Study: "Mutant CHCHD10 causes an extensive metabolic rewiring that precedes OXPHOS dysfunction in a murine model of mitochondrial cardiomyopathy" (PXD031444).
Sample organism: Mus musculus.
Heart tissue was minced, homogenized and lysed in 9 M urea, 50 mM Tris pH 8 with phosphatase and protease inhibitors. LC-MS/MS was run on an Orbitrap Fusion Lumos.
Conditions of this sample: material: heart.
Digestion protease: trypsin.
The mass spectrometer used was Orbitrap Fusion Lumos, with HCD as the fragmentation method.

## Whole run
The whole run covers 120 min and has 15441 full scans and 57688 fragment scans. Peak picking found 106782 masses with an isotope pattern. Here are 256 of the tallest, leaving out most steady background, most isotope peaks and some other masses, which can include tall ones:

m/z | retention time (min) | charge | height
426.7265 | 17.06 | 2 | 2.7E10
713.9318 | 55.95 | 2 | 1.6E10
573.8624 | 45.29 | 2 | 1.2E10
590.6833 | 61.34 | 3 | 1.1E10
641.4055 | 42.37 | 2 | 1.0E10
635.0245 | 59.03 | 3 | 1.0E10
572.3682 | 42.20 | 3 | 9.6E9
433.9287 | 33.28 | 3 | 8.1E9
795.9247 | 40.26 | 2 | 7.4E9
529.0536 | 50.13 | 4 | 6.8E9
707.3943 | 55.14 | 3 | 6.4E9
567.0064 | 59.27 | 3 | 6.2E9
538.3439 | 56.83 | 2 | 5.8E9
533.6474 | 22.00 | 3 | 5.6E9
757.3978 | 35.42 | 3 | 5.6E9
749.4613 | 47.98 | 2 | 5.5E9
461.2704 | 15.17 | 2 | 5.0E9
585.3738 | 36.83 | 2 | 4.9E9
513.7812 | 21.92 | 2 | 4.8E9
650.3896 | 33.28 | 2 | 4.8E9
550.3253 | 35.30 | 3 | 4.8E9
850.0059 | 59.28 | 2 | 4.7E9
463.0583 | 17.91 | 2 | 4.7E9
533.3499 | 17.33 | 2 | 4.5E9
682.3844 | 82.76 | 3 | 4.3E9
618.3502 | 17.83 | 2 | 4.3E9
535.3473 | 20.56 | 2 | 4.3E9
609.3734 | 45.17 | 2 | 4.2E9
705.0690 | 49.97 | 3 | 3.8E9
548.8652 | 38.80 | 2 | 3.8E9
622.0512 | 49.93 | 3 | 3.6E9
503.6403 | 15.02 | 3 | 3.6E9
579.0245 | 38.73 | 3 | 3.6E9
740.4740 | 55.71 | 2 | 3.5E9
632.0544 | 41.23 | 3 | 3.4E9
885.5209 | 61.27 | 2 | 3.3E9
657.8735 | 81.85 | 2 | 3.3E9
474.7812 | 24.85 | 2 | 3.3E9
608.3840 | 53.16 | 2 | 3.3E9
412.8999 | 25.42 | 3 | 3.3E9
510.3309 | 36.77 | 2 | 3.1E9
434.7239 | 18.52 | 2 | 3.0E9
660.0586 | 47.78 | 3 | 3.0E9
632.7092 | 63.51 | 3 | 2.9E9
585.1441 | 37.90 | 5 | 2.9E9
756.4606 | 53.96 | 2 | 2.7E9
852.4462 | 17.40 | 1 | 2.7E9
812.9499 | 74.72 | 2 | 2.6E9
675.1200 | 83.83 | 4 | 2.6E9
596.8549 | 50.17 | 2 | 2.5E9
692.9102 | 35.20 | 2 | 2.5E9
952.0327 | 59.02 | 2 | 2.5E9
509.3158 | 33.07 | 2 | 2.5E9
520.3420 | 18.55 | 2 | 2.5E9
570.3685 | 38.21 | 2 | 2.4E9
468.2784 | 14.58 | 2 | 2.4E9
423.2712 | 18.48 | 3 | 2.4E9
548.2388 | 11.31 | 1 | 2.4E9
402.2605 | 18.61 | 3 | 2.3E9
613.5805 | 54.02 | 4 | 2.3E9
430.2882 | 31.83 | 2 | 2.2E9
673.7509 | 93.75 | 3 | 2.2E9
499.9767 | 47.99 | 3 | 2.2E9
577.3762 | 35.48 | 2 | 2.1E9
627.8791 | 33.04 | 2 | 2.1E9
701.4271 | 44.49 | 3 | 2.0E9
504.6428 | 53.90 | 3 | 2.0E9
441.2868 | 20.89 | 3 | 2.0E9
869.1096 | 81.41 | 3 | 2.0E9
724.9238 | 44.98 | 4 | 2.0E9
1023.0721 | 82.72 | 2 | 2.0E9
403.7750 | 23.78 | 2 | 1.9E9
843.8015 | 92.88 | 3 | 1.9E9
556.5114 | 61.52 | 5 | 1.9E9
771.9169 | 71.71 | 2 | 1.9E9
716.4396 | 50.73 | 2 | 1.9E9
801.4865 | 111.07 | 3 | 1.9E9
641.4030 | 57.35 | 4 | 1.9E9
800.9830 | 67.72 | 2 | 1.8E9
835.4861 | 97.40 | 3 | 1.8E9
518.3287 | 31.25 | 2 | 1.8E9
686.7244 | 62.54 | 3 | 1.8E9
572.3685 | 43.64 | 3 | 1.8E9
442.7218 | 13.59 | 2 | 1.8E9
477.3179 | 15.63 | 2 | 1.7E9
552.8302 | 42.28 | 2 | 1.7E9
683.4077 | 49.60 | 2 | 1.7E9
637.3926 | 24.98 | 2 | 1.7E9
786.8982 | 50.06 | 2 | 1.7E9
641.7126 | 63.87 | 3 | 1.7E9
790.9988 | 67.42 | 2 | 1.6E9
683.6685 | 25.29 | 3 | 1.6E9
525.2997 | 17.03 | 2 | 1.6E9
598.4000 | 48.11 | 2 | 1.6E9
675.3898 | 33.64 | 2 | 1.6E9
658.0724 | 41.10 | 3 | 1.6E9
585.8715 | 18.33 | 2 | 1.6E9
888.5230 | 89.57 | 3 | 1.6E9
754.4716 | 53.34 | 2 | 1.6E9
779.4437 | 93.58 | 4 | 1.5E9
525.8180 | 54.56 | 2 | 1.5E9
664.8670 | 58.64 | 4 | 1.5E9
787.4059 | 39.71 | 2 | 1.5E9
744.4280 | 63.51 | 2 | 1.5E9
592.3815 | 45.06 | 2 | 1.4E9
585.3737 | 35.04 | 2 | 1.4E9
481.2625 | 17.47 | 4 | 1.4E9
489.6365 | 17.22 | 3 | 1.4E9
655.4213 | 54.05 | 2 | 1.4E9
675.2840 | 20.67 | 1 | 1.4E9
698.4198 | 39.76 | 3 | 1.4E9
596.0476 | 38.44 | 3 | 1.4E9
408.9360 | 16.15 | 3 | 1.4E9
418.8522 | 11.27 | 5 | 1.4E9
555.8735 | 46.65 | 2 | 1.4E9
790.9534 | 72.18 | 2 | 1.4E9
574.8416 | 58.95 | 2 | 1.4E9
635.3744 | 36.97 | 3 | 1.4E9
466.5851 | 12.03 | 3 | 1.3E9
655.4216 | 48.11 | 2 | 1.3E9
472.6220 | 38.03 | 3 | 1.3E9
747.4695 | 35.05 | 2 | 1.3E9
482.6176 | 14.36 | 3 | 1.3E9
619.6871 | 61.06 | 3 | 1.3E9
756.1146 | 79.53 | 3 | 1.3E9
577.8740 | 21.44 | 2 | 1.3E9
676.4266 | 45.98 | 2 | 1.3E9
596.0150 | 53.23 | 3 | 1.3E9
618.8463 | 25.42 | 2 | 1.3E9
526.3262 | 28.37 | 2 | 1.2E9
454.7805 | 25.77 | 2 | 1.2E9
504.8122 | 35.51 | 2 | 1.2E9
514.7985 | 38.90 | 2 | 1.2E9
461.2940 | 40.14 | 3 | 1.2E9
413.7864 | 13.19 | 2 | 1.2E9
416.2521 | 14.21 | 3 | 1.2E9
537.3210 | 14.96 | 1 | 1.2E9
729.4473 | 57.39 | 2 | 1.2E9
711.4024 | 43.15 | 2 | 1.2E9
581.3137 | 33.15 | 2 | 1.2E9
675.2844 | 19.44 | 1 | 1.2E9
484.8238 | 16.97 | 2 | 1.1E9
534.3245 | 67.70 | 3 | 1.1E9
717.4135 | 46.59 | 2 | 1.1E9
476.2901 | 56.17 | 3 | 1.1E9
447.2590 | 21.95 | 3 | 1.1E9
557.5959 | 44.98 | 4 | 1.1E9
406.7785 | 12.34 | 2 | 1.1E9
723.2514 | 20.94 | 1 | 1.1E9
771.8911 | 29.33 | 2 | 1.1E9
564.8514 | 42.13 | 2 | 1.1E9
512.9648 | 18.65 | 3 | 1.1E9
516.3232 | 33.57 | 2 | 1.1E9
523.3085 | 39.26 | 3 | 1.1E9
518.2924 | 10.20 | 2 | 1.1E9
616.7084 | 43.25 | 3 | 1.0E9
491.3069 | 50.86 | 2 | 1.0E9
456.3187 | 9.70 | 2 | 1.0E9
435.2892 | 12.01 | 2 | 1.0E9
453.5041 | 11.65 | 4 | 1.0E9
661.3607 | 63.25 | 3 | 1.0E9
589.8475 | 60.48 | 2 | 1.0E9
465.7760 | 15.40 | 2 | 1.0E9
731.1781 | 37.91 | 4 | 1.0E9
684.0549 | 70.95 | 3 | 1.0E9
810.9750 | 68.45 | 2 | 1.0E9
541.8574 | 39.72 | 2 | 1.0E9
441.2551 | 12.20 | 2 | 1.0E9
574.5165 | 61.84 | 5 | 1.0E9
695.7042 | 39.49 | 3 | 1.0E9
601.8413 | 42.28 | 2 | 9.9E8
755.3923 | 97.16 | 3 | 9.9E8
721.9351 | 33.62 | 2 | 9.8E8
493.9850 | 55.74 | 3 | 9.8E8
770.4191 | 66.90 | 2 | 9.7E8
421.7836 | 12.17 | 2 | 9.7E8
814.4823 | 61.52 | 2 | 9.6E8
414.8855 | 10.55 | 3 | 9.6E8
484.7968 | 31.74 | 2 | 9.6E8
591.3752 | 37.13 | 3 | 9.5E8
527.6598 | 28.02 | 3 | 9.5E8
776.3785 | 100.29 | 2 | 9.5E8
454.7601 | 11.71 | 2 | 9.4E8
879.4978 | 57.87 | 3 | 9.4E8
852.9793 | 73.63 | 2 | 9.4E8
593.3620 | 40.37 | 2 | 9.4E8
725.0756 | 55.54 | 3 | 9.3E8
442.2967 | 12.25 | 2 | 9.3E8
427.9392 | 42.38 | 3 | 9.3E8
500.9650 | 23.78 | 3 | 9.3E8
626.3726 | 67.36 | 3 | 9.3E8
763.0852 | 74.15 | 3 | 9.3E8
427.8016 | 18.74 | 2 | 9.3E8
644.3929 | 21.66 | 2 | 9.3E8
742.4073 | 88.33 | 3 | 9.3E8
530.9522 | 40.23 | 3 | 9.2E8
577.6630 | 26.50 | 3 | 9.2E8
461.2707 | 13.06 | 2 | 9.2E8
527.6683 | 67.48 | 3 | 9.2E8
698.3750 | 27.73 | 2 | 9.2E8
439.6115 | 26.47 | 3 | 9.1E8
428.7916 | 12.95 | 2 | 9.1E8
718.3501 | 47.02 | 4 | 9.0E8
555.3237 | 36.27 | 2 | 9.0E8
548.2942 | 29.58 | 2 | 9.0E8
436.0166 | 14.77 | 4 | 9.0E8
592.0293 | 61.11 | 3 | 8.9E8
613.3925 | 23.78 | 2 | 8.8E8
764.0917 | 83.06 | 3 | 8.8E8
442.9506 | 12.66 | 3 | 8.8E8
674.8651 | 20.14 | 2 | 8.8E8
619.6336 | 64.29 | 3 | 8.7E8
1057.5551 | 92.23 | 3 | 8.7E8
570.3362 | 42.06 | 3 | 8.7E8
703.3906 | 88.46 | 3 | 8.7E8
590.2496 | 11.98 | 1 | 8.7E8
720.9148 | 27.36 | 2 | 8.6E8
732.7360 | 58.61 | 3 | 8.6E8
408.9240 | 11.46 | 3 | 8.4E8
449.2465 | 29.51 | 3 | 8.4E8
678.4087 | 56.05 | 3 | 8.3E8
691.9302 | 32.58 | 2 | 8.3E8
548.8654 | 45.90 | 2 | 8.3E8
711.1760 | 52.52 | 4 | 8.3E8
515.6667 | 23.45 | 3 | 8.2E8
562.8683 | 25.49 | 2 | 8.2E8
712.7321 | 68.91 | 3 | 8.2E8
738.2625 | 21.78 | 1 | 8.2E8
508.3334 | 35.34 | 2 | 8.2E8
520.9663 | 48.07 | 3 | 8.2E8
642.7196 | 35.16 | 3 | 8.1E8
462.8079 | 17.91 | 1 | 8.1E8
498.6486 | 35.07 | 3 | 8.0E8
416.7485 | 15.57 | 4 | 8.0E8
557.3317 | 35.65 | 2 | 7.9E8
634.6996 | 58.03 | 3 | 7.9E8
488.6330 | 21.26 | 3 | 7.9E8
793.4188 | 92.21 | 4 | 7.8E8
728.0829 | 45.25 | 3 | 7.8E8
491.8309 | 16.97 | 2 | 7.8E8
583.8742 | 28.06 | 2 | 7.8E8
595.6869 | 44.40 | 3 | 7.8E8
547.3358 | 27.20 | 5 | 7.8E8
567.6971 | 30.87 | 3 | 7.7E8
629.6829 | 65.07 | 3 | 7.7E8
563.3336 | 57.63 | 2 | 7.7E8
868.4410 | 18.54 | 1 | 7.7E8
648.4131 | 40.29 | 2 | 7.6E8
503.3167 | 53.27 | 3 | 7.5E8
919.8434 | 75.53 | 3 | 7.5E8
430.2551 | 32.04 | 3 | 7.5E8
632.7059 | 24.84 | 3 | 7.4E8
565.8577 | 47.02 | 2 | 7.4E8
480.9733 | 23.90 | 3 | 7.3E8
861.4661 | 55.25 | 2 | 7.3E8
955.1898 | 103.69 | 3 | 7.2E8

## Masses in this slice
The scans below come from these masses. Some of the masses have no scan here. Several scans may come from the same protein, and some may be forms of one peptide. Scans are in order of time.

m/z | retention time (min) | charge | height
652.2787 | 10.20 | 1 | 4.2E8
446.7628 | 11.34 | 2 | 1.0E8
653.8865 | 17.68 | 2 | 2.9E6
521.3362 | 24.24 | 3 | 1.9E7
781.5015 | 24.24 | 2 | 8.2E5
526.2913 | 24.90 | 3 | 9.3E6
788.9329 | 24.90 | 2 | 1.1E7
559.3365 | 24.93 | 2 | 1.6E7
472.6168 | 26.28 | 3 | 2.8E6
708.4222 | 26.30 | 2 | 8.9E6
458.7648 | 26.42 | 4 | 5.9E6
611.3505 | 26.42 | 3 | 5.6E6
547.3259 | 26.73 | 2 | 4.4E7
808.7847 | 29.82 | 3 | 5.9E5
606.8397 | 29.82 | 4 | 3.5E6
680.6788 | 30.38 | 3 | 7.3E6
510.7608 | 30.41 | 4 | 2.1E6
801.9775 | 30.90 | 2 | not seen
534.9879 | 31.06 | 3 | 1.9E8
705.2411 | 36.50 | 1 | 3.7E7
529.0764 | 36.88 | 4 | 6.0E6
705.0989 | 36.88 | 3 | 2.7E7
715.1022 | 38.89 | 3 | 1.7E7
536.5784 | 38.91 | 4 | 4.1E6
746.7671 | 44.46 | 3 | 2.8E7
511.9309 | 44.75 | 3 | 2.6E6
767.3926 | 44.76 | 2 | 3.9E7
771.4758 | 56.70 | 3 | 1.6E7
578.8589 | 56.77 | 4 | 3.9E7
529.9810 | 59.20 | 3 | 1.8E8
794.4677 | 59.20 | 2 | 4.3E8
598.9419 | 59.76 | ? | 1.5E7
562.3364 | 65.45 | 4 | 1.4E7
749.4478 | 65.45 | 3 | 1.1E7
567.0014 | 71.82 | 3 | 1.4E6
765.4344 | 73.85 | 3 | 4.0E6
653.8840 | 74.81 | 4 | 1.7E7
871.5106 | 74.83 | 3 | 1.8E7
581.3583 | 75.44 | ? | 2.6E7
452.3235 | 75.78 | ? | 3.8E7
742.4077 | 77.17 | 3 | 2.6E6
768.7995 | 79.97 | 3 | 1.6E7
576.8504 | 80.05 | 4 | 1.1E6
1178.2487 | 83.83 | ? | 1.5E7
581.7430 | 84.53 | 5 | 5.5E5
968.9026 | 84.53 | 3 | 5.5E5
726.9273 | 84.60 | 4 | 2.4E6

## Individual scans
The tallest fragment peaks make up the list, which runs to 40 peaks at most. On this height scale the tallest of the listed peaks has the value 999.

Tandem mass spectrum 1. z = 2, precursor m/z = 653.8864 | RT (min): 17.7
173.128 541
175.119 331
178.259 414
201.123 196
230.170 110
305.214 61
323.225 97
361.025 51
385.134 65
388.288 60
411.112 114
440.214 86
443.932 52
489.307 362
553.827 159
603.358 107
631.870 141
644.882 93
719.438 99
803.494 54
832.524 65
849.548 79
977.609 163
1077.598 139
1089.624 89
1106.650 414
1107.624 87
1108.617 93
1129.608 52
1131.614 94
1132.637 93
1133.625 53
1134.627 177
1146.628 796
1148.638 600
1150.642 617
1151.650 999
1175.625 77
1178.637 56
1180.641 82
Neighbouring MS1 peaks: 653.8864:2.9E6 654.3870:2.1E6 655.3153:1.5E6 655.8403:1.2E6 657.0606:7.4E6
Identified fragments: 173.128 (a2), 175.119 (y1), 201.123 (b2), 305.214 (intact tag), 440.214 (b5-H2O), 489.307 (y6^2), 553.827 (y7^2), 603.358 (y8^2), 644.882 (prec-H2O^2), 719.438 (y3-NH3), 832.524 (y4-NH3), 849.548 (y4), 977.609 (y6), 1089.624 (y7-NH3), 1106.650 (y7)
Peptide call: TVEGALK[+304.2071]ER
Assignment confidence: confident, 99%

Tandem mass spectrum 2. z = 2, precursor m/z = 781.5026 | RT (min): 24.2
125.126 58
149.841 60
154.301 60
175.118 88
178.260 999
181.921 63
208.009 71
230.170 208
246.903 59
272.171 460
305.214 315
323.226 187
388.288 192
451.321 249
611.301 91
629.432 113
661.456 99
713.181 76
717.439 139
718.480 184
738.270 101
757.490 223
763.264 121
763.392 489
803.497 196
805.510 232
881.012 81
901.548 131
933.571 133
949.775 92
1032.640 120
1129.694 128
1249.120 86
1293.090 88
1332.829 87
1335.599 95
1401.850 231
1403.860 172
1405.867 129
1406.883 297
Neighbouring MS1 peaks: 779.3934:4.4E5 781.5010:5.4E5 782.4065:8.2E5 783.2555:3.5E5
Identified fragments: 305.214 (intact tag), 451.321 (y1), 629.432 (b3), 661.456 (y3), 718.480 (y4), 757.490 (b4), 805.510 (y5), 901.548 (b6), 933.571 (y6), 1032.640 (y7), 1129.694 (y8)
Peptide call: K[+304.2071]PVQSGPLK[+304.2071]
Assignment confidence: probable, 95%

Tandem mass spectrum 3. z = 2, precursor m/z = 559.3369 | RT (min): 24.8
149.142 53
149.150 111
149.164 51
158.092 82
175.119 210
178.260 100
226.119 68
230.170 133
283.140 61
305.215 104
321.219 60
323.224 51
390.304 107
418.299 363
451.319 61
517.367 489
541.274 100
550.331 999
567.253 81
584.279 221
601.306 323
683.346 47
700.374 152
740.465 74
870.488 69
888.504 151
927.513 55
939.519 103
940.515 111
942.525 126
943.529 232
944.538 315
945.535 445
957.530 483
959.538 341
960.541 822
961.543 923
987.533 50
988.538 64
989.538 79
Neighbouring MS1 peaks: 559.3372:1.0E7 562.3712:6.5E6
Identified fragments: 158.092 (y1-NH3), 175.119 (y1), 283.140 (int. PQG), 305.215 (intact tag), 390.304 (a1), 418.299 (b1), 517.367 (b2), 550.331 (prec-H2O^2), 584.279 (y6-NH3), 601.306 (y6), 683.346 (y7-NH3), 700.374 (y7)
Peptide call: [+304.2071]-LVPQGSGR
Assignment confidence: probable, 90%

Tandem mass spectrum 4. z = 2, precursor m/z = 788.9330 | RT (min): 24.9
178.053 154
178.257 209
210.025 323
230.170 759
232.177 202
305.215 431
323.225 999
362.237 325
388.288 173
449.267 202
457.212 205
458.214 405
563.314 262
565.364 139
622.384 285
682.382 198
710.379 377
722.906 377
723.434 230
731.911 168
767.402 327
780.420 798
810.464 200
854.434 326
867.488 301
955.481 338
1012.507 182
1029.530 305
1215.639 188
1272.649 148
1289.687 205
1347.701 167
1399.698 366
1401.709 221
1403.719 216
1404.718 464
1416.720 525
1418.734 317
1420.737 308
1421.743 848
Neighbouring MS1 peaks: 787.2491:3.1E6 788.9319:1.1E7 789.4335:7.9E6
Identified fragments: 305.215 (intact tag), 362.237 (b1), 449.267 (b2), 563.314 (b4), 565.364 (y2), 622.384 (y3), 682.382 (a5), 710.379 (b5), 722.906 (b10^2), 723.434 (y4), 767.402 (b6), 780.420 (prec-NH3^2), 810.464 (y5), 854.434 (b7), 867.488 (y6), 955.481 (b8), 1012.507 (b9), 1215.639 (y10)
Peptide call: [+304.2071]-GSGGFGSTGK[+304.2071]N
Assignment confidence: confident, 99%

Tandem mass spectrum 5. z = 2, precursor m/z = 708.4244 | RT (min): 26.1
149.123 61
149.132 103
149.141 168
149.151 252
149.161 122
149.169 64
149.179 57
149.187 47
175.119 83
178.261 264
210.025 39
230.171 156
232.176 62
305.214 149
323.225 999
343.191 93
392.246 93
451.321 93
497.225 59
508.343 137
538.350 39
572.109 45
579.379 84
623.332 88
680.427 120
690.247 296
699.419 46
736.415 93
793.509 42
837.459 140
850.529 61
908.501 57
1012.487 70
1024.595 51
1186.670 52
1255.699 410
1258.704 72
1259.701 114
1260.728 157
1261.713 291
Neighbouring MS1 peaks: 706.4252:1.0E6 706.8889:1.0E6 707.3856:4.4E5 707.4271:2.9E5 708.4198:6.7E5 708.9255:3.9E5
Identified fragments: 305.214 (intact tag), 392.246 (b1), 451.321 (y1), 508.343 (y2), 579.379 (y3), 623.332 (b4), 680.427 (y4), 699.419 (prec-H2O^2), 736.415 (b5), 793.509 (y5), 837.459 (b6), 850.529 (y6), 908.501 (b7), 1024.595 (y8)
Peptide call: [+304.2071]-SSSGLTAGK[+304.2071]
Assignment confidence: confident, 99%

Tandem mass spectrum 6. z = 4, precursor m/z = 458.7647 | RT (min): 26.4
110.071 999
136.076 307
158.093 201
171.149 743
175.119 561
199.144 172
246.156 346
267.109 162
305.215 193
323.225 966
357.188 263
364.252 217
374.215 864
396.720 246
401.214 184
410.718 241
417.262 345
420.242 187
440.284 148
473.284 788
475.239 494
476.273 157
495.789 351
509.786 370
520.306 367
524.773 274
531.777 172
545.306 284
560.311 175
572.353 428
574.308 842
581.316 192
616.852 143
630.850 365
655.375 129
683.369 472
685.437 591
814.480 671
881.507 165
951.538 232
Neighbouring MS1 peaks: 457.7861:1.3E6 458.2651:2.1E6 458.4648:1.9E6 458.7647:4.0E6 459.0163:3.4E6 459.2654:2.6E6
Identified fragments: 110.071 (immonium H), 136.076 (immonium Y), 158.093 (y1-NH3), 171.149 (int. VV-CO), 175.119 (y1), 199.144 (int. VV), 246.156 (y2), 267.109 (int. HE), 305.215 (intact tag), 357.188 (y3-NH3), 374.215 (y3), 473.284 (y4), 476.273 (y8^2), 509.786 (b6^2), 572.353 (y5), 574.308 (b7^2), 630.850 (b8^2), 685.437 (y6), 814.480 (y7), 881.507 (b5), 951.538 (y8)
Peptide call: [+304.2071]-VVSQYHELVVQAR
Assignment confidence: confident, 99%

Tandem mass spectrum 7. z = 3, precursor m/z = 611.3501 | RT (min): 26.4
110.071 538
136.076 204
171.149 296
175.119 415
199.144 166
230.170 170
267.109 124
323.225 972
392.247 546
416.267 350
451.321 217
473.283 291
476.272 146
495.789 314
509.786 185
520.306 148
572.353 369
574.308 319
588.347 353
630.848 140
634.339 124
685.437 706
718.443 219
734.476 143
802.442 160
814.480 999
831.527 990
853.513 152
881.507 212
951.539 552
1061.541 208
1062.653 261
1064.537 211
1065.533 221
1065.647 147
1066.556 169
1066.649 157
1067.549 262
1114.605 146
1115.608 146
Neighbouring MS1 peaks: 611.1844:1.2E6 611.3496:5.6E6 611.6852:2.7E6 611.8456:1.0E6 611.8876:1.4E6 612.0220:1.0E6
The same neutral mass as scan 6, in a different charge state and at about the same time. The peaks in common include that scan's b8^2, y1, y4, y5, y6, y7, y8 and y8^2.
Identified fragments: 110.071 (immonium H), 136.076 (immonium Y), 171.149 (int. VV-CO), 175.119 (y1), 199.144 (int. VV), 267.109 (int. HE), 473.283 (y4), 476.272 (y8^2), 509.786 (b6^2), 572.353 (y5), 574.308 (b7^2), 630.848 (b8^2), 685.437 (y6), 718.443 (b4), 814.480 (y7), 853.513 (a5), 881.507 (b5), 951.539 (y8), 1114.605 (y9), 1115.608 (y9 13C)
Peptide call: [+304.2071]-VVSQYHELVVQAR
Assignment confidence: confident, 99%

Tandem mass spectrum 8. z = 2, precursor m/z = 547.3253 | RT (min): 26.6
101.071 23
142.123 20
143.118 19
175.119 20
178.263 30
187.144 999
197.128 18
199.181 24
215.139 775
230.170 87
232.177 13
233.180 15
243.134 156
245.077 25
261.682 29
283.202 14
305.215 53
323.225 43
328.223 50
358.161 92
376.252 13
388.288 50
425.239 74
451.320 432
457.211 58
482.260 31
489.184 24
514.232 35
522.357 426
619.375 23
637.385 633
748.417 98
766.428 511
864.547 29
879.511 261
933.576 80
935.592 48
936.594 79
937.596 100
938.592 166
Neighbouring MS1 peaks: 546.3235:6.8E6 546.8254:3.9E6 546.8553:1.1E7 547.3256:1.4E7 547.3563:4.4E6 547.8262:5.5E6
Identified fragments: 187.144 (a2), 197.128 (b2-H2O), 215.139 (b2), 243.134 (int. IE), 245.077 (int. ED), 305.215 (intact tag), 328.223 (b3), 358.161 (int. IED), 451.320 (y1), 522.357 (y2), 619.375 (y3-H2O), 637.385 (y3), 748.417 (y4-H2O), 766.428 (y4), 879.511 (y5)
Peptide call: TIIEDAK[+304.2071]
Assignment confidence: confident, 99%

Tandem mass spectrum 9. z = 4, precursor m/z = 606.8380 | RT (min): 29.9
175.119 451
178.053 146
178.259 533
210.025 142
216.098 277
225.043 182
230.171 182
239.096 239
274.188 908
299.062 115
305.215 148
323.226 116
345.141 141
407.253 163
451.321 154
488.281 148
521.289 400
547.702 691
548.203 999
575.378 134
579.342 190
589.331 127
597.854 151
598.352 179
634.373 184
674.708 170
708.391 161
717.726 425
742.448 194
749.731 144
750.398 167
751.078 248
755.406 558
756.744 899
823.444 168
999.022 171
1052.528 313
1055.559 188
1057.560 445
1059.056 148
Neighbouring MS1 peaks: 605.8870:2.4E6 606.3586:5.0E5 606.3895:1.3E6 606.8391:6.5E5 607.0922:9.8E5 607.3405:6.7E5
Identified fragments: 175.119 (y1), 274.188 (y2), 305.215 (intact tag), 407.253 (y7^3), 488.281 (y9^3), 521.289 (b2), 634.373 (b3), 674.708 (b12^3), 717.726 (b13^3), 823.444 (y11-NH3^2)
Peptide call: [+304.2071]-SEIQAEQDRK[+304.2071]VEEVR
Assignment confidence: confident, 99%

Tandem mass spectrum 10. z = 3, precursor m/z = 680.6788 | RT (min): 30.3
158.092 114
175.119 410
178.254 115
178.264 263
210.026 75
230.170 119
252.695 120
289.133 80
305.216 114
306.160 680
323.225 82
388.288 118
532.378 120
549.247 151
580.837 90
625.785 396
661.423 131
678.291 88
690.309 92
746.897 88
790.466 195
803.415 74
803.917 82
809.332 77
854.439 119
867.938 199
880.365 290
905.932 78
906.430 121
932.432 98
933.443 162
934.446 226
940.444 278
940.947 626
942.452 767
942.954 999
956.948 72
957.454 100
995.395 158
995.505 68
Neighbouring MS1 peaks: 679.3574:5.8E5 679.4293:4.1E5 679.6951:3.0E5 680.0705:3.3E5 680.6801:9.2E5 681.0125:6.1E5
Identified fragments: 158.092 (y1-NH3), 175.119 (y1), 289.133 (y2-NH3), 305.216 (intact tag), 306.160 (y2), 532.378 (b2), 549.247 (y4), 580.837 (b7^2), 625.785 (y10^2), 661.423 (b3), 678.291 (y5), 690.309 (y11^2), 790.466 (b4), 803.415 (b11^2), 803.917 (b11^2 13C), 809.332 (y6), 867.938 (b12^2), 880.365 (y7), 995.395 (y8)
Peptide call: [+304.2071]-KVEEVRDAMENEMR
Assignment confidence: probable, 95%

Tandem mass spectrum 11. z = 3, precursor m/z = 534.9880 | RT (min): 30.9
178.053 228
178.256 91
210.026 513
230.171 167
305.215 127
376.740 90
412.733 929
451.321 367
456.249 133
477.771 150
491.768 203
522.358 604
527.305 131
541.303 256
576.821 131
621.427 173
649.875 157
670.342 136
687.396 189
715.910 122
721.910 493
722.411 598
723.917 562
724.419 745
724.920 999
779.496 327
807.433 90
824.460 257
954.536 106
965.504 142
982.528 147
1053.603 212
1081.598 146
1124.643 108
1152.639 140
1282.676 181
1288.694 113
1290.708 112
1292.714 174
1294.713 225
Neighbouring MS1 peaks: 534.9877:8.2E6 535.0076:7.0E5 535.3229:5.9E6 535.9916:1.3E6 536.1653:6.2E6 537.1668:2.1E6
Identified fragments: 305.215 (intact tag), 412.733 (b4^2), 451.321 (y1), 456.249 (b5^2), 491.768 (b6^2), 522.358 (y2), 541.303 (b7^2), 576.821 (b8^2), 621.427 (y3), 779.496 (y5), 807.433 (b4-NH3), 824.460 (b4), 954.536 (a6), 965.504 (b6-NH3), 982.528 (b6), 1053.603 (a7), 1081.598 (b7), 1124.643 (a8), 1152.639 (b8)
Peptide call: [+304.2071]-RTFDSAVAK[+304.2071]
Assignment confidence: confident, 99%

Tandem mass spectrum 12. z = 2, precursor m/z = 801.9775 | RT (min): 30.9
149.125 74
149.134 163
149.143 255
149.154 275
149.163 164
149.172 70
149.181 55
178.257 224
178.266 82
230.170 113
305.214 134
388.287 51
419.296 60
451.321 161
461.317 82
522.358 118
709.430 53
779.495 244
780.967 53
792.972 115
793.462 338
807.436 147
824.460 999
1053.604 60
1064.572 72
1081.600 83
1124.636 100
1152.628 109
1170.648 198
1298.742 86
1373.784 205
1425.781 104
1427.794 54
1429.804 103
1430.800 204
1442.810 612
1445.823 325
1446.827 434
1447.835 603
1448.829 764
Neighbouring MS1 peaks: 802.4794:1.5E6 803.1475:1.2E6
The same neutral mass as scan 11, in a different charge state and at about the same time. Recurring here: scan 11's b4, b7, b8, y1, y2 and y5.
Identified fragments: 305.214 (intact tag), 451.321 (y1), 461.317 (b1), 522.358 (y2), 709.430 (b3), 779.495 (y5), 792.972 (prec-H2O^2), 793.462 (prec-NH3^2), 807.436 (b4-NH3), 824.460 (b4), 1053.604 (a7), 1064.572 (b7-NH3), 1081.600 (b7), 1124.636 (y8-H2O), 1152.628 (b8)
Peptide call: [+304.2071]-RTFDSAVAK[+304.2071]
Assignment confidence: confident, 99%

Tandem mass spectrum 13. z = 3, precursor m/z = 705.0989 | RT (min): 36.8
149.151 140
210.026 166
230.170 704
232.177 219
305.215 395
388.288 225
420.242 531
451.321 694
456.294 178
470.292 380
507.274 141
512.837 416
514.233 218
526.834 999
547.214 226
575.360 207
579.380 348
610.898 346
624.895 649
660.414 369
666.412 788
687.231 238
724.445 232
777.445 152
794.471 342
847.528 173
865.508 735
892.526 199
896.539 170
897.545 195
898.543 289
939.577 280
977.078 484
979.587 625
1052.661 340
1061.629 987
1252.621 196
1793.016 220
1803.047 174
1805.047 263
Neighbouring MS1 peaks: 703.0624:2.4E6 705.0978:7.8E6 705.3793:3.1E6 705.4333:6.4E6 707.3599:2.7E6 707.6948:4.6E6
Identified fragments: 305.215 (intact tag), 420.242 (b1), 451.321 (y1), 470.292 (b3^2), 507.274 (b2), 526.834 (b4^2), 575.360 (b5^2), 579.380 (y2), 624.895 (b6^2), 660.414 (b7^2), 666.412 (y3), 724.445 (b8^2), 777.445 (y4-NH3), 794.471 (y4), 847.528 (y10^2), 865.508 (y5), 939.577 (b3), 1052.661 (b4), 1061.629 (y7)
Peptide call: [+304.2071]-DSK[+304.2071]LPVAQSQK[+304.2071]
Assignment confidence: confident, 99%

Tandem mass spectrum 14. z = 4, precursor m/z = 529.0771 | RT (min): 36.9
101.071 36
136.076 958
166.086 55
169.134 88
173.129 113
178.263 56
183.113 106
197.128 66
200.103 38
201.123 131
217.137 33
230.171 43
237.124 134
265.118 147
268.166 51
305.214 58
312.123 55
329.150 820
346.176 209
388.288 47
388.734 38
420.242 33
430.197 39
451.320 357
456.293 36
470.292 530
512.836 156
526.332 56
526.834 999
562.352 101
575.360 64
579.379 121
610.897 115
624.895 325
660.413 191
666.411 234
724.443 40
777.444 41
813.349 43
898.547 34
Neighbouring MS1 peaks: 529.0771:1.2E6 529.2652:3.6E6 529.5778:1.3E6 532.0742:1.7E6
Same neutral mass as scan 13, at another charge and at about the same time. Shared peaks include that scan's b4^2, b5^2, b6^2, b7^2, b8^2, y1, y2 and y3.
Identified fragments: 101.071 (immonium Q), 169.134 (int. PV-CO), 197.128 (int. PV), 200.103 (int. AQ), 268.166 (int. PVA), 305.214 (intact tag), 388.734 (y4-H2O^2), 420.242 (b1), 451.320 (y1), 470.292 (b3^2), 526.834 (b4^2), 562.352 (y2-NH3), 575.360 (b5^2), 579.379 (y2), 624.895 (b6^2), 660.413 (b7^2), 666.411 (y3), 724.443 (b8^2), 777.444 (y4-NH3)
Peptide call: [+304.2071]-DSK[+304.2071]LPVAQSQK[+304.2071]
Assignment confidence: confident, 99%

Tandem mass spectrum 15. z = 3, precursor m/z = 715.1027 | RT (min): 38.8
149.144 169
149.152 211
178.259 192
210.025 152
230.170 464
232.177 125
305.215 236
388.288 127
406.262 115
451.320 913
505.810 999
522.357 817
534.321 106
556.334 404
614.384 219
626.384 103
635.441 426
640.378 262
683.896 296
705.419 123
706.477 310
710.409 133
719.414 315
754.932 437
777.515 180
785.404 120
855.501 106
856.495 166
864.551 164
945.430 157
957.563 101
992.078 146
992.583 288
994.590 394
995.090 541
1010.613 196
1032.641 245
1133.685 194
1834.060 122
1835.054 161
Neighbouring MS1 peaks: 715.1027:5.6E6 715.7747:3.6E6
Identified fragments: 305.215 (intact tag), 406.262 (b1), 451.320 (y1), 505.810 (b4^2), 522.357 (y2), 556.334 (b5^2), 635.441 (y3), 640.378 (b7^2), 683.896 (b8^2), 706.477 (y4), 710.409 (b9-H2O^2), 719.414 (b9^2), 754.932 (b10^2), 777.515 (y5), 864.551 (y6), 1010.613 (b4), 1032.641 (y8), 1133.685 (y9)
Peptide call: [+304.2071]-TK[+304.2071]GDTPASAALAK[+304.2071]
Assignment confidence: confident, 99%

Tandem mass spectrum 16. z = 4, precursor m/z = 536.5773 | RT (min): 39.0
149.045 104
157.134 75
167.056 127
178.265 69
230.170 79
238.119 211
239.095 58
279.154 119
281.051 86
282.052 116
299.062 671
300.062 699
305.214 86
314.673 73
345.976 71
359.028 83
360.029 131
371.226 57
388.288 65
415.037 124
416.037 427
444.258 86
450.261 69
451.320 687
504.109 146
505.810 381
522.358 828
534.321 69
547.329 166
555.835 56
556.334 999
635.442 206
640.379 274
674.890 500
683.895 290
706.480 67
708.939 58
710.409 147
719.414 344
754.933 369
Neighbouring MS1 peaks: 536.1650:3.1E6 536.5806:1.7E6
Same neutral mass as scan 15, in a different charge state and at about the same time. Recurring here: that scan's b7^2, b8^2, b9^2, b10^2, y1, y2, y3 and y4.
Identified fragments: 305.214 (intact tag), 451.320 (y1), 505.810 (b4^2), 522.358 (y2), 547.329 (b5-H2O^2), 556.334 (b5^2), 635.442 (y3), 640.379 (b7^2), 674.890 (b8-H2O^2), 683.895 (b8^2), 706.480 (y4), 710.409 (b9-H2O^2), 719.414 (b9^2), 754.933 (b10^2)
Peptide call: [+304.2071]-TK[+304.2071]GDTPASAALAK[+304.2071]
Assignment confidence: confident, 99%

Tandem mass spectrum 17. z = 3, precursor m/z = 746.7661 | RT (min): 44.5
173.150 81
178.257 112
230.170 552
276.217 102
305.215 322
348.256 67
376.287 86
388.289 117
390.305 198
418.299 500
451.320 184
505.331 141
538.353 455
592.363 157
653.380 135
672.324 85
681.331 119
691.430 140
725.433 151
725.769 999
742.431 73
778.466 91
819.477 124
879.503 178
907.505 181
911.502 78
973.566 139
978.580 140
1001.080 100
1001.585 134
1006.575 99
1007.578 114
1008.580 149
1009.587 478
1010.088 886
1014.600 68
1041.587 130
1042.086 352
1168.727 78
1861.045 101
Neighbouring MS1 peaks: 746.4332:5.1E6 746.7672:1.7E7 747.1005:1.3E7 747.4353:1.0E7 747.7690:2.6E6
Identified fragments: 305.215 (intact tag), 390.305 (a1), 418.299 (b1), 451.320 (y1), 505.331 (b2), 538.353 (y2), 592.363 (b3), 653.380 (y3), 691.430 (b4), 725.433 (prec-CH4SO^3), 778.466 (b5), 907.505 (b6), 978.580 (a7), 1006.575 (b7), 1007.578 (b7 13C), 1168.727 (y5-CH4SO)
Peptide call: [+304.2071]-ISSVSEVM[+15.9949]K[+304.2071]DSK[+304.2071]
Assignment confidence: confident, 99%

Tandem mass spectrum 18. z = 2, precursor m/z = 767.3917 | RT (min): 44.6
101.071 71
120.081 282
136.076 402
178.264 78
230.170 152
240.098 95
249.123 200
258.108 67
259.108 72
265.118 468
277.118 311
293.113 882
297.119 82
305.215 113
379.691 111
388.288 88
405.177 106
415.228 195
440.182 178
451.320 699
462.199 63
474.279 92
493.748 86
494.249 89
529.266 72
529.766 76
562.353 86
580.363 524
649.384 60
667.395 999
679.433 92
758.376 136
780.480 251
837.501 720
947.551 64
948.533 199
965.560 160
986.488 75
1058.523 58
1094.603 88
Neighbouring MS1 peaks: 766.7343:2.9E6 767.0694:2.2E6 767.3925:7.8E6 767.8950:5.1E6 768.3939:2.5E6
Identified fragments: 101.071 (immonium Q), 120.081 (immonium F), 136.076 (immonium Y), 240.098 (int. EQ-H2O), 249.123 (int. EF-CO), 258.108 (int. EQ), 259.108 (int. EF-H2O), 265.118 (a2), 277.118 (int. EF), 293.113 (b2), 305.215 (intact tag), 405.177 (int. FEQ), 440.182 (b3), 451.320 (y1), 462.199 (int. FEQG), 474.279 (y6-H2O^2), 562.353 (y2-H2O), 580.363 (y2), 649.384 (y3-H2O), 667.395 (y3), 780.480 (y4), 837.501 (y5), 947.551 (y6-H2O), 948.533 (y6-NH3), 965.560 (y6), 1094.603 (y7)
Peptide call: YEFEQGLSEK[+304.2071]
Assignment confidence: confident, 99%

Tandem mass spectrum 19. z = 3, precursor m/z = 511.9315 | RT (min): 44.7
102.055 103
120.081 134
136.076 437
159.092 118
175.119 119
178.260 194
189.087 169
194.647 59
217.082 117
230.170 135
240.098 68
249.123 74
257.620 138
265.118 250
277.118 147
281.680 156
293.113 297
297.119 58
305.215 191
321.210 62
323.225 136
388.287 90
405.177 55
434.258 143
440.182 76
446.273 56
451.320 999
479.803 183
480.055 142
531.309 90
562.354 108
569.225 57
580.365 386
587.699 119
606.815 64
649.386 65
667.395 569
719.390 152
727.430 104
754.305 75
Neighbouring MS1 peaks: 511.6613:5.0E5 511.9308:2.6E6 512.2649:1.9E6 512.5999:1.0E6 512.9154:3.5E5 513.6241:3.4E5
Same neutral mass as scan 18, in a different charge state and at about the same time. Recurring here: scan 18's b2, b3, y1, y2 and y3.
Identified fragments: 102.055 (immonium E), 120.081 (immonium F), 136.076 (immonium Y), 189.087 (int. SE-CO), 217.082 (int. SE), 249.123 (int. EF-CO), 265.118 (a2), 277.118 (int. EF), 281.680 (y2-H2O^2), 293.113 (b2), 305.215 (intact tag), 405.177 (int. FEQ), 440.182 (b3), 451.320 (y1), 562.354 (y2-H2O), 569.225 (b4), 580.365 (y2), 649.386 (y3-H2O), 667.395 (y3), 754.305 (b6)
Peptide call: YEFEQGLSEK[+304.2071]
Assignment confidence: confident, 99%

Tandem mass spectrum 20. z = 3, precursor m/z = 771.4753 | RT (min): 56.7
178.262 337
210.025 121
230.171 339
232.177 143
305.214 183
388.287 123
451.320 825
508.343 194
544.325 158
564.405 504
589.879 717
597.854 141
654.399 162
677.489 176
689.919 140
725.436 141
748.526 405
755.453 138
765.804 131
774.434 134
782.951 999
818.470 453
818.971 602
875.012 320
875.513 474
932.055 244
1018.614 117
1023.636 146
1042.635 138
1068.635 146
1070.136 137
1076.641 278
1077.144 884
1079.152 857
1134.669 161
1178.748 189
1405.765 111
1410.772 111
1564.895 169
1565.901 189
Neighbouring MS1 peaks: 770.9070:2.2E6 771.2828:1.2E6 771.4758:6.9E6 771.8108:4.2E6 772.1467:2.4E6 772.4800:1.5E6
Identified fragments: 305.214 (intact tag), 451.320 (y1), 564.405 (y2), 589.879 (b5^2), 654.399 (b6^2), 677.489 (y3), 689.919 (b7^2), 725.436 (b8^2), 748.526 (y4), 765.804 (prec-NH3^3), 774.434 (b9-NH3^2), 782.951 (b9^2), 818.470 (b10^2), 818.971 (b10^2 13C), 875.012 (b11^2), 875.513 (b11^2 13C), 1134.669 (y8), 1178.748 (b5), 1564.895 (b9), 1565.901 (b9 13C)
Peptide call: [+304.2071]-RK[+304.2071]AVDEAADALLK[+304.2071]
Assignment confidence: confident, 99%

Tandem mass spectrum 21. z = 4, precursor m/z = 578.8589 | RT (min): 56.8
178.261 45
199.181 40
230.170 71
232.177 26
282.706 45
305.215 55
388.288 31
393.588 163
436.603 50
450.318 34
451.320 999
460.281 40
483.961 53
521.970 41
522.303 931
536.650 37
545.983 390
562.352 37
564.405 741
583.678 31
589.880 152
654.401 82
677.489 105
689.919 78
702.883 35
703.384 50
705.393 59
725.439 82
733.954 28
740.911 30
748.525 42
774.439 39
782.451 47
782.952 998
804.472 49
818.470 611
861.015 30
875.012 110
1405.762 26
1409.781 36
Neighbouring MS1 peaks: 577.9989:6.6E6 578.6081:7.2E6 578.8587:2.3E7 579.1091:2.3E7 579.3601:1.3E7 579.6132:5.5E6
Same neutral mass as scan 20, at another charge and at about the same time. Recurring here: scan 20's b8^2, b9^2, b10^2, b11^2, y1, y2, y3 and y4.
Identified fragments: 282.706 (y2^2), 305.215 (intact tag), 393.588 (b5^3), 436.603 (b6^3), 451.320 (y1), 460.281 (b7^3), 483.961 (b8^3), 522.303 (b9^3), 545.983 (b10^3), 564.405 (y2), 583.678 (b11^3), 589.880 (b5^2), 654.401 (b6^2), 677.489 (y3), 689.919 (b7^2), 725.439 (b8^2), 748.525 (y4), 774.439 (b9-NH3^2), 782.952 (b9^2), 818.470 (b10^2), 875.012 (b11^2)
Peptide call: [+304.2071]-RK[+304.2071]AVDEAADALLK[+304.2071]
Assignment confidence: confident, 99%

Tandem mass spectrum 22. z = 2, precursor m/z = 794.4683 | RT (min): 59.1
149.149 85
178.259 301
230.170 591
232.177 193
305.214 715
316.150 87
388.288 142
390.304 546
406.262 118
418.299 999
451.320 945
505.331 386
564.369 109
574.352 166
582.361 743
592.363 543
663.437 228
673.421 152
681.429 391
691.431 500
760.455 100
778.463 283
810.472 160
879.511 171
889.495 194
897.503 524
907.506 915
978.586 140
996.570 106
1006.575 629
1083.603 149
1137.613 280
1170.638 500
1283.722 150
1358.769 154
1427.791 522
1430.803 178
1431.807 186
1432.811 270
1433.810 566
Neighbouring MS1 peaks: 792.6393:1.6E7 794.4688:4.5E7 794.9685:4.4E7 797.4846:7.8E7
Relative to scan 17, the neutral mass is about 650.35 Da lighter. Recurring here: scan 17's b1, b2, b3, b4, b5, b6, b7 and y1.
Identified fragments: 305.214 (intact tag), 316.150 (int. VSE), 390.304 (a1), 418.299 (b1), 451.320 (y1), 505.331 (b2), 564.369 (a3), 574.352 (b3-H2O), 582.361 (y2), 592.363 (b3), 663.437 (a4), 673.421 (b4-H2O), 681.429 (y3), 691.431 (b4), 760.455 (b5-H2O), 778.463 (b5), 810.472 (y4), 879.511 (a6), 889.495 (b6-H2O), 897.503 (y5), 907.506 (b6), 996.570 (y6), 1006.575 (b7), 1083.603 (y7), 1137.613 (b8), 1170.638 (y8)
Peptide call: [+304.2071]-ISSVSEVMK[+304.2071]
Assignment confidence: confident, 99%

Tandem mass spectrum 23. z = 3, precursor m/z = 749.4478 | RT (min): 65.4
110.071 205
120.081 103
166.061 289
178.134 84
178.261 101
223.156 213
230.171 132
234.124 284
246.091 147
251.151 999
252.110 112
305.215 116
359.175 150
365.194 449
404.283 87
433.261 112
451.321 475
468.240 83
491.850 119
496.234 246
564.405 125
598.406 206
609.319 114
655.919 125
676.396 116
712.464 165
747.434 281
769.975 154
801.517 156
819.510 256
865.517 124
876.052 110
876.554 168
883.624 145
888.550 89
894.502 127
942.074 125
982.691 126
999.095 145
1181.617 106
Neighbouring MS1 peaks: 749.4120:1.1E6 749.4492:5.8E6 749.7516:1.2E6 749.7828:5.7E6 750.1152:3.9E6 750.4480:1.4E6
Identified fragments: 110.071 (immonium H), 223.156 (a2), 246.091 (int. NM), 251.151 (b2), 252.110 (int. HN), 305.215 (intact tag), 359.175 (int. NMI), 365.194 (b3), 451.321 (y1), 468.240 (a4), 491.850 (y3^2), 496.234 (b4), 598.406 (y5^2), 609.319 (b5), 655.919 (y6^2), 712.464 (y7^2), 769.975 (y8^2), 819.510 (y9^2), 876.052 (y10^2), 876.554 (y10^2 13C), 883.624 (y2), 982.691 (y3)
Peptide call: LHNMIVDLDNVVK[+304.2071]K[+304.2071]
Assignment confidence: confident, 99%

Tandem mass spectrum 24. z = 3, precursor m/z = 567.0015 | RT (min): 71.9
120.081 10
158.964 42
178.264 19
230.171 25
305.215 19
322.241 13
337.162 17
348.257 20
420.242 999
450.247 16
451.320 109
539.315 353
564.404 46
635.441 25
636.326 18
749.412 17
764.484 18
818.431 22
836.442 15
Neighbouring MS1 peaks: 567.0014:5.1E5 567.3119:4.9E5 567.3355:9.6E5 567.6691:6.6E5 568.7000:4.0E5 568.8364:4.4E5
Identified fragments: 305.215 (intact tag), 337.162 (b3), 450.247 (b4), 451.320 (y1), 564.404 (y2), 635.441 (y3), 636.326 (b5), 749.412 (b6), 764.484 (y4), 818.431 (b7-H2O), 836.442 (b7)
Peptide call: AHQLWLSVEALK[+304.2071]
Assignment confidence: confident, 99%

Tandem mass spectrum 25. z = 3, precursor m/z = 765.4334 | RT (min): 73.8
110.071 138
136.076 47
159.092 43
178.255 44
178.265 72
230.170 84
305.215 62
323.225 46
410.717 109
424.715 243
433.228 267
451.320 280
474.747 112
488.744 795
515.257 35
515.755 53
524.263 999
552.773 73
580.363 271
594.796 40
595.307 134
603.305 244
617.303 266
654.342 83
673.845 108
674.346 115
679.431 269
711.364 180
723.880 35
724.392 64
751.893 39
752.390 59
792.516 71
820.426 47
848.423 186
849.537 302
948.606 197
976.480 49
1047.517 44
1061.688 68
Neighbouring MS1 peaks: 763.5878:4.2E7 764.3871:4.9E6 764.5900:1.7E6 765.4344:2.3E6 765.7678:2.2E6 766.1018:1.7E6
Identified fragments: 110.071 (immonium H), 136.076 (immonium Y), 159.092 (immonium W), 305.215 (intact tag), 424.715 (b5^2), 451.320 (y1), 488.744 (b6^2), 515.257 (b7-H2O^2), 515.755 (b7-NH3^2), 524.263 (b7^2), 580.363 (y2), 617.303 (b8^2), 654.342 (b3), 673.845 (b9^2), 674.346 (b9^2 13C), 679.431 (y3), 711.364 (b4), 751.893 (b11^2), 752.390 (b11^2 13C), 792.516 (y4), 820.426 (a5), 848.423 (b5), 849.537 (y5), 948.606 (y6), 976.480 (b6), 1047.517 (b7), 1061.688 (y7)
Peptide call: [+304.2071]-YGEGHQAWIVGIVEK[+304.2071]
Assignment confidence: confident, 99%

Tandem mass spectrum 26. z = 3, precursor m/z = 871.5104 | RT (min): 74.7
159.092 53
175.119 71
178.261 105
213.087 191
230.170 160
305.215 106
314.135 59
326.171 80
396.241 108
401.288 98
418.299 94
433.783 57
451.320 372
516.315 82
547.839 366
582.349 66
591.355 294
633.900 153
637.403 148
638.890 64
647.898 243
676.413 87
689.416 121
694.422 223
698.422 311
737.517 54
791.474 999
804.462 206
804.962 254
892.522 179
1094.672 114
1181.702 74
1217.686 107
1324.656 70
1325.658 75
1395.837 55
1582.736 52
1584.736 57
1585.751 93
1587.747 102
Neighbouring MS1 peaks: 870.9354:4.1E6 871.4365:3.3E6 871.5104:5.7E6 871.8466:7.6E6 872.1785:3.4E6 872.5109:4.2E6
Identified fragments: 159.092 (immonium W), 213.087 (int. PD), 305.215 (intact tag), 314.135 (int. TPD), 326.171 (int. PDI), 396.241 (y4^2), 433.783 (b2^2), 451.320 (y1), 547.839 (b4^2), 582.349 (b5-H2O^2), 591.355 (b5^2), 637.403 (y2), 638.890 (b6-H2O^2), 647.898 (b6^2), 676.413 (y3-H2O), 689.416 (b7-H2O^2), 694.422 (y3), 698.422 (b7^2), 737.517 (b1), 791.474 (y4), 804.462 (b9^2), 804.962 (b9^2 13C), 892.522 (y5), 1094.672 (b4), 1181.702 (b5), 1217.686 (y8), 1395.837 (b7)
Peptide call: [+304.2071]-K[+304.2071]ELDSITPDITPGWK[+304.2071]
Assignment confidence: confident, 99%

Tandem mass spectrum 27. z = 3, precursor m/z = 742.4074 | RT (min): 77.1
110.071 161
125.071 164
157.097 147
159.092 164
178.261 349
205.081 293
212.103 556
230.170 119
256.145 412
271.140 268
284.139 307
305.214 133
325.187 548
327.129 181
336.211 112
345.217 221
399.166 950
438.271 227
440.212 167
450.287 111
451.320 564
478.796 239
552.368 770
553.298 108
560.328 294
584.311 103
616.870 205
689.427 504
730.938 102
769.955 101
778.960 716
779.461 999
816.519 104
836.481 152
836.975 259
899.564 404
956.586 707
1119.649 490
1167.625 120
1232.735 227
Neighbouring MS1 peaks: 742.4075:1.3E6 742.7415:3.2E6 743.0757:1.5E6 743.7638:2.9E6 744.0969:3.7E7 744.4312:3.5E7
Identified fragments: 110.071 (immonium H), 157.097 (b2), 159.092 (immonium W), 212.103 (int. NP), 256.145 (int. PW-CO), 271.140 (b3), 284.139 (int. PW), 305.214 (intact tag), 325.187 (int. PNI), 327.129 (int. DPN), 336.211 (y3-H2O^2), 345.217 (y3^2), 399.166 (int. PWD), 438.271 (int. PNIL), 440.212 (int. DPNI), 450.287 (y5^2), 451.320 (y1), 478.796 (y6^2), 552.368 (y2), 560.328 (y7^2), 616.870 (y8^2), 689.427 (y3), 769.955 (y11-H2O^2), 778.960 (y11^2), 779.461 (y11^2 13C), 836.481 (y12^2), 836.975 (y12^2 13C), 899.564 (y5), 956.586 (y6), 1119.649 (y7), 1232.735 (y8)
Peptide call: VGNPWDPNILYGPLHTK[+304.2071]
Assignment confidence: confident, 99%

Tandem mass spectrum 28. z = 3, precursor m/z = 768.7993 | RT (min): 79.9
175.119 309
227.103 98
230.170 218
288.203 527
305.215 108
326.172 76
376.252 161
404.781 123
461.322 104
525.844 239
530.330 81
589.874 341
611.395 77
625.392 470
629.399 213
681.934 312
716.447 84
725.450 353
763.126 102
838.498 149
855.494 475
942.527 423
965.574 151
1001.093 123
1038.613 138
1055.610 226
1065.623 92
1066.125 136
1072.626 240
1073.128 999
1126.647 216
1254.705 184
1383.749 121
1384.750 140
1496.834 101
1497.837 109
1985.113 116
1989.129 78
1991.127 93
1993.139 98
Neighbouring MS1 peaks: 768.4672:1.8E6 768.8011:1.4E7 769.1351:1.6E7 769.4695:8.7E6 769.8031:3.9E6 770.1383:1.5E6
Identified fragments: 175.119 (y1), 227.103 (int. PE), 288.203 (y2), 305.215 (intact tag), 326.172 (int. PEV), 376.252 (b1), 404.781 (b2^2), 461.322 (b3^2), 525.844 (b4^2), 530.330 (y4), 589.874 (b5^2), 625.392 (b6^2), 629.399 (y5), 681.934 (b7^2), 716.447 (b8-H2O^2), 725.450 (b8^2), 763.126 (prec-NH3^3), 838.498 (b10^2), 855.494 (y7), 942.527 (y8), 1055.610 (y9), 1126.647 (y10), 1254.705 (y11), 1383.749 (y12), 1384.750 (y12 13C), 1496.834 (y13), 1497.837 (y13 13C)
Peptide call: [+304.2071]-AK[+304.2071]LEQALSPEVLELR
Assignment confidence: confident, 99%

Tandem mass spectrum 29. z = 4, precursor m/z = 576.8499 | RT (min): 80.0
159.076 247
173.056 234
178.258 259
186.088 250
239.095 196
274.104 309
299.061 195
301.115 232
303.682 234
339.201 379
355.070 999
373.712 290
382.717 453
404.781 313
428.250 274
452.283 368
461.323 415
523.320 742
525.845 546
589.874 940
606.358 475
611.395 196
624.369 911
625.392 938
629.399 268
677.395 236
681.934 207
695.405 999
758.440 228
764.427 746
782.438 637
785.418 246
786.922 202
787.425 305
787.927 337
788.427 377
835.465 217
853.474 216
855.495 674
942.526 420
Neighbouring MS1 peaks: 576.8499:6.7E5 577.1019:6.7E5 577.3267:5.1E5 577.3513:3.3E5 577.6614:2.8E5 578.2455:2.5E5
Same neutral mass as scan 28, in a different charge state and at about the same time. Recurring here: that scan's b3^2, b4^2, b5^2, b6^2, b7^2, y5, y7 and y8.
Identified fragments: 404.781 (b2^2), 428.250 (y7^2), 461.323 (b3^2), 525.845 (b4^2), 589.874 (b5^2), 611.395 (y5-H2O), 625.392 (b6^2), 629.399 (y5), 681.934 (b7^2), 758.440 (y6), 855.495 (y7), 942.526 (y8)
Peptide call: [+304.2071]-AK[+304.2071]LEQALSPEVLELR
Assignment confidence: confident, 99%

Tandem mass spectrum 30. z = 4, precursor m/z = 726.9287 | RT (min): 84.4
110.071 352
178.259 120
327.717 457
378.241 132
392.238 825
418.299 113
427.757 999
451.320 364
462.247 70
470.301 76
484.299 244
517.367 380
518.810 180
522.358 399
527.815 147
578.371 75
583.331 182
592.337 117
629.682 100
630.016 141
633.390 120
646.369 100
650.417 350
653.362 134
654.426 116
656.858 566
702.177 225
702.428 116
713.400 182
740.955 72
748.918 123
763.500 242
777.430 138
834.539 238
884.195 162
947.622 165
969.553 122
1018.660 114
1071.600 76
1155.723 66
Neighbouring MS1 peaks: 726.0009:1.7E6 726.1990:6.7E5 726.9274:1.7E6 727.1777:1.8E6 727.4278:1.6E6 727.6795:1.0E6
Identified fragments: 110.071 (immonium H), 327.717 (b3^2), 392.238 (b4^2), 418.299 (b1), 427.757 (b5^2), 451.320 (y1), 484.299 (b6^2), 517.367 (b2), 518.810 (b7-H2O^2), 522.358 (y2), 527.815 (b7^2), 583.331 (b8-H2O^2), 592.337 (b8^2), 629.682 (b15^3), 630.016 (b15^3 13C), 633.390 (y3-NH3), 650.417 (y3), 653.362 (b16^3), 654.426 (b3), 656.858 (b9^2), 713.400 (b10^2), 748.918 (b11^2), 763.500 (y4), 777.430 (b12^2), 834.539 (y5), 947.622 (y6), 969.553 (y16^2), 1018.660 (y7), 1071.600 (b18^2), 1155.723 (y8)
Peptide call: [+304.2071]-LVHEALSEELAGPVHALAIQAK[+304.2071]
Assignment confidence: confident, 99%

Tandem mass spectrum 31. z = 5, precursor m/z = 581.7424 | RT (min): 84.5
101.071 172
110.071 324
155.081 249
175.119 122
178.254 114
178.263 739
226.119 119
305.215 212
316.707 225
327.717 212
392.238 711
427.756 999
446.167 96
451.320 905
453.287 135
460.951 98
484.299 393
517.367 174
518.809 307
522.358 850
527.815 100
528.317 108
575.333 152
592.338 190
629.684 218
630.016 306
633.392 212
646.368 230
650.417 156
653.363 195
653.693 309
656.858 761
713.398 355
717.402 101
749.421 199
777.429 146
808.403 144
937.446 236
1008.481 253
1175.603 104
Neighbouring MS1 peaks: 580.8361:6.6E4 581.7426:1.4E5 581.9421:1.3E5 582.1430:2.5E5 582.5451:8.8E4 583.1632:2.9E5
Same neutral mass as scan 30, in a different charge state and at about the same time. The peaks in common include scan 30's b9^2, b10^2, b12^2, b15^3, b16^3, y1, y2 and y3.
Identified fragments: 101.071 (immonium Q), 110.071 (immonium H), 155.081 (int. GP), 226.119 (int. AGP), 305.215 (intact tag), 327.717 (b3^2), 392.238 (b4^2), 427.756 (b5^2), 451.320 (y1), 484.299 (b6^2), 517.367 (b2), 518.809 (b7-H2O^2), 522.358 (y2), 527.815 (b7^2), 528.317 (b7^2 13C), 592.338 (b8^2), 629.684 (b15^3), 630.016 (b15^3 13C), 633.392 (y3-NH3), 650.417 (y3), 653.363 (b16^3), 653.693 (b16^3 13C), 656.858 (b9^2), 713.398 (b10^2), 777.429 (b12^2)
Peptide call: [+304.2071]-LVHEALSEELAGPVHALAIQAK[+304.2071]
Assignment confidence: confident, 99%

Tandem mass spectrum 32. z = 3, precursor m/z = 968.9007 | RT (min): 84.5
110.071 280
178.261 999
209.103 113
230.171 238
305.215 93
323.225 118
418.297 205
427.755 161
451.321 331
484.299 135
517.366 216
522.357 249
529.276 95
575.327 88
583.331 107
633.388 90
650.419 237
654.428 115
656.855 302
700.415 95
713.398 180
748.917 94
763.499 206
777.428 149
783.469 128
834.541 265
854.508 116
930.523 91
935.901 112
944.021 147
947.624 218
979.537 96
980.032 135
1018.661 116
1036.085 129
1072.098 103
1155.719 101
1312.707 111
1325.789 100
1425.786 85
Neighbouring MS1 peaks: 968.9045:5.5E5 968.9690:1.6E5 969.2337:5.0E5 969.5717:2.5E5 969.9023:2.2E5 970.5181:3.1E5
The same neutral mass as scan 31, at another charge and at about the same time. The peaks in common include that scan's b5^2, b6^2, b9^2, b10^2, b12^2, y1, y2 and y3.
Identified fragments: 110.071 (immonium H), 209.103 (int. HA), 305.215 (intact tag), 418.297 (b1), 427.755 (b5^2), 451.321 (y1), 484.299 (b6^2), 517.366 (b2), 522.357 (y2), 583.331 (b8-H2O^2), 633.388 (y3-NH3), 650.419 (y3), 654.428 (b3), 656.855 (b9^2), 713.398 (b10^2), 748.917 (b11^2), 763.499 (y4), 777.428 (b12^2), 783.469 (b4), 834.541 (y5), 854.508 (b5), 944.021 (b15^2), 947.624 (y6), 979.537 (b16^2), 980.032 (b16^2 13C), 1018.661 (y7), 1036.085 (b17^2), 1155.719 (y8), 1312.707 (b9), 1425.786 (b10)
Peptide call: [+304.2071]-LVHEALSEELAGPVHALAIQAK[+304.2071]
Assignment confidence: confident, 99%

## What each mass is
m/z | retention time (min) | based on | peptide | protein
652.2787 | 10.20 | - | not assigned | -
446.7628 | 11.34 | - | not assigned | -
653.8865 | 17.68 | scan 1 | TVEGALK[+304.2071]ER | Immt
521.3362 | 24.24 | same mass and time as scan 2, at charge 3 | K[+304.2071]PVQSGPLK[+304.2071] | Immt
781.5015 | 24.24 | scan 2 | K[+304.2071]PVQSGPLK[+304.2071] | Immt
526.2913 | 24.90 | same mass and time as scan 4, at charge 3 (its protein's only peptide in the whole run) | [+304.2071]-GSGGFGSTGK[+304.2071]N | Dut (rests on one peptide)
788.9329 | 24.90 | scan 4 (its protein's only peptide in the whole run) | [+304.2071]-GSGGFGSTGK[+304.2071]N | Dut (rests on one peptide)
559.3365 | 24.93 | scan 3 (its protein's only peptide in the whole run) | [+304.2071]-LVPQGSGR | Gatc (rests on one peptide)
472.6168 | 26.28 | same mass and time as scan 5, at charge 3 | [+304.2071]-SSSGLTAGK[+304.2071] | Immt
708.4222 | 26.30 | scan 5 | [+304.2071]-SSSGLTAGK[+304.2071] | Immt
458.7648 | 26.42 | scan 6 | [+304.2071]-VVSQYHELVVQAR | Immt
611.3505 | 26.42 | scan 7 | [+304.2071]-VVSQYHELVVQAR | Immt
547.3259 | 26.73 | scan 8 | TIIEDAK[+304.2071] | Immt
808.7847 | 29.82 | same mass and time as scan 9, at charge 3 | [+304.2071]-SEIQAEQDRK[+304.2071]VEEVR | Immt
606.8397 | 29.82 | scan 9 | [+304.2071]-SEIQAEQDRK[+304.2071]VEEVR | Immt
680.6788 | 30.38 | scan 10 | [+304.2071]-KVEEVRDAMENEMR | Immt
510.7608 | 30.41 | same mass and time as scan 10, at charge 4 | [+304.2071]-KVEEVRDAMENEMR | Immt
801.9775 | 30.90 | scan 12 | [+304.2071]-RTFDSAVAK[+304.2071] | Immt
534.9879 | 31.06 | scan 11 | [+304.2071]-RTFDSAVAK[+304.2071] | Immt
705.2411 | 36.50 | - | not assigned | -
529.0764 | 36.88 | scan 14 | [+304.2071]-DSK[+304.2071]LPVAQSQK[+304.2071] | Immt
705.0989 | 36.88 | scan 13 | [+304.2071]-DSK[+304.2071]LPVAQSQK[+304.2071] | Immt
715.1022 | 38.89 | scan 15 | [+304.2071]-TK[+304.2071]GDTPASAALAK[+304.2071] | a variant or close relative of Immt
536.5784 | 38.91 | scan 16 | [+304.2071]-TK[+304.2071]GDTPASAALAK[+304.2071] | a variant or close relative of Immt
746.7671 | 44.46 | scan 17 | [+304.2071]-ISSVSEVM[+15.9949]K[+304.2071]DSK[+304.2071] | Immt
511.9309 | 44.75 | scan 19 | YEFEQGLSEK[+304.2071] | Immt
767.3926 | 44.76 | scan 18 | YEFEQGLSEK[+304.2071] | Immt
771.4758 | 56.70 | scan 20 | [+304.2071]-RK[+304.2071]AVDEAADALLK[+304.2071] | Immt
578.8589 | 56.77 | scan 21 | [+304.2071]-RK[+304.2071]AVDEAADALLK[+304.2071] | Immt
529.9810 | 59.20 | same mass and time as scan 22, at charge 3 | [+304.2071]-ISSVSEVMK[+304.2071] | Immt
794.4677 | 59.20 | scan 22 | [+304.2071]-ISSVSEVMK[+304.2071] | Immt
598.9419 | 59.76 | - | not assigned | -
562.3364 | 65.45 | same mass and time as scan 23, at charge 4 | LHNMIVDLDNVVK[+304.2071]K[+304.2071] | Immt
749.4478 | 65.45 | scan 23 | LHNMIVDLDNVVK[+304.2071]K[+304.2071] | Immt
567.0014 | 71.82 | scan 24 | AHQLWLSVEALK[+304.2071] | Immt
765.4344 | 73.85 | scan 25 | [+304.2071]-YGEGHQAWIVGIVEK[+304.2071] | Sephs2
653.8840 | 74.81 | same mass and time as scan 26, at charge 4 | [+304.2071]-K[+304.2071]ELDSITPDITPGWK[+304.2071] | Immt
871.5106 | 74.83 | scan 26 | [+304.2071]-K[+304.2071]ELDSITPDITPGWK[+304.2071] | Immt
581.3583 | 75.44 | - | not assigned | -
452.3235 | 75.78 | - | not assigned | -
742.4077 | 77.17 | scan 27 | VGNPWDPNILYGPLHTK[+304.2071] | Aldh7a1
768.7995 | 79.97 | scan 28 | [+304.2071]-AK[+304.2071]LEQALSPEVLELR | Bola1
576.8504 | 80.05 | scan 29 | [+304.2071]-AK[+304.2071]LEQALSPEVLELR | Bola1
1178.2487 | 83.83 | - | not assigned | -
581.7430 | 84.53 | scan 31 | [+304.2071]-LVHEALSEELAGPVHALAIQAK[+304.2071] | Bola1
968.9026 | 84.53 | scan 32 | [+304.2071]-LVHEALSEELAGPVHALAIQAK[+304.2071] | Bola1
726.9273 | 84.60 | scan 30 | [+304.2071]-LVHEALSEELAGPVHALAIQAK[+304.2071] | Bola1

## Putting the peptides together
- Scans 1, 2, 5, 6, 7, 8, 9, 10, 11, 12, 13, 14, 15, 16, 17, 18, 19, 20, 21, 22, 23, 24 and 26: 17 peptides of MICOS complex subunit Mic60 (Immt, Q8CAQ8) or of its close relatives.
- Scans 28, 29, 30, 31 and 32: 2 peptides of BolA-like protein 1 (Bola1, Q9D8S9). These scans cover residues 38-52 and 88-109 of its 137 residues.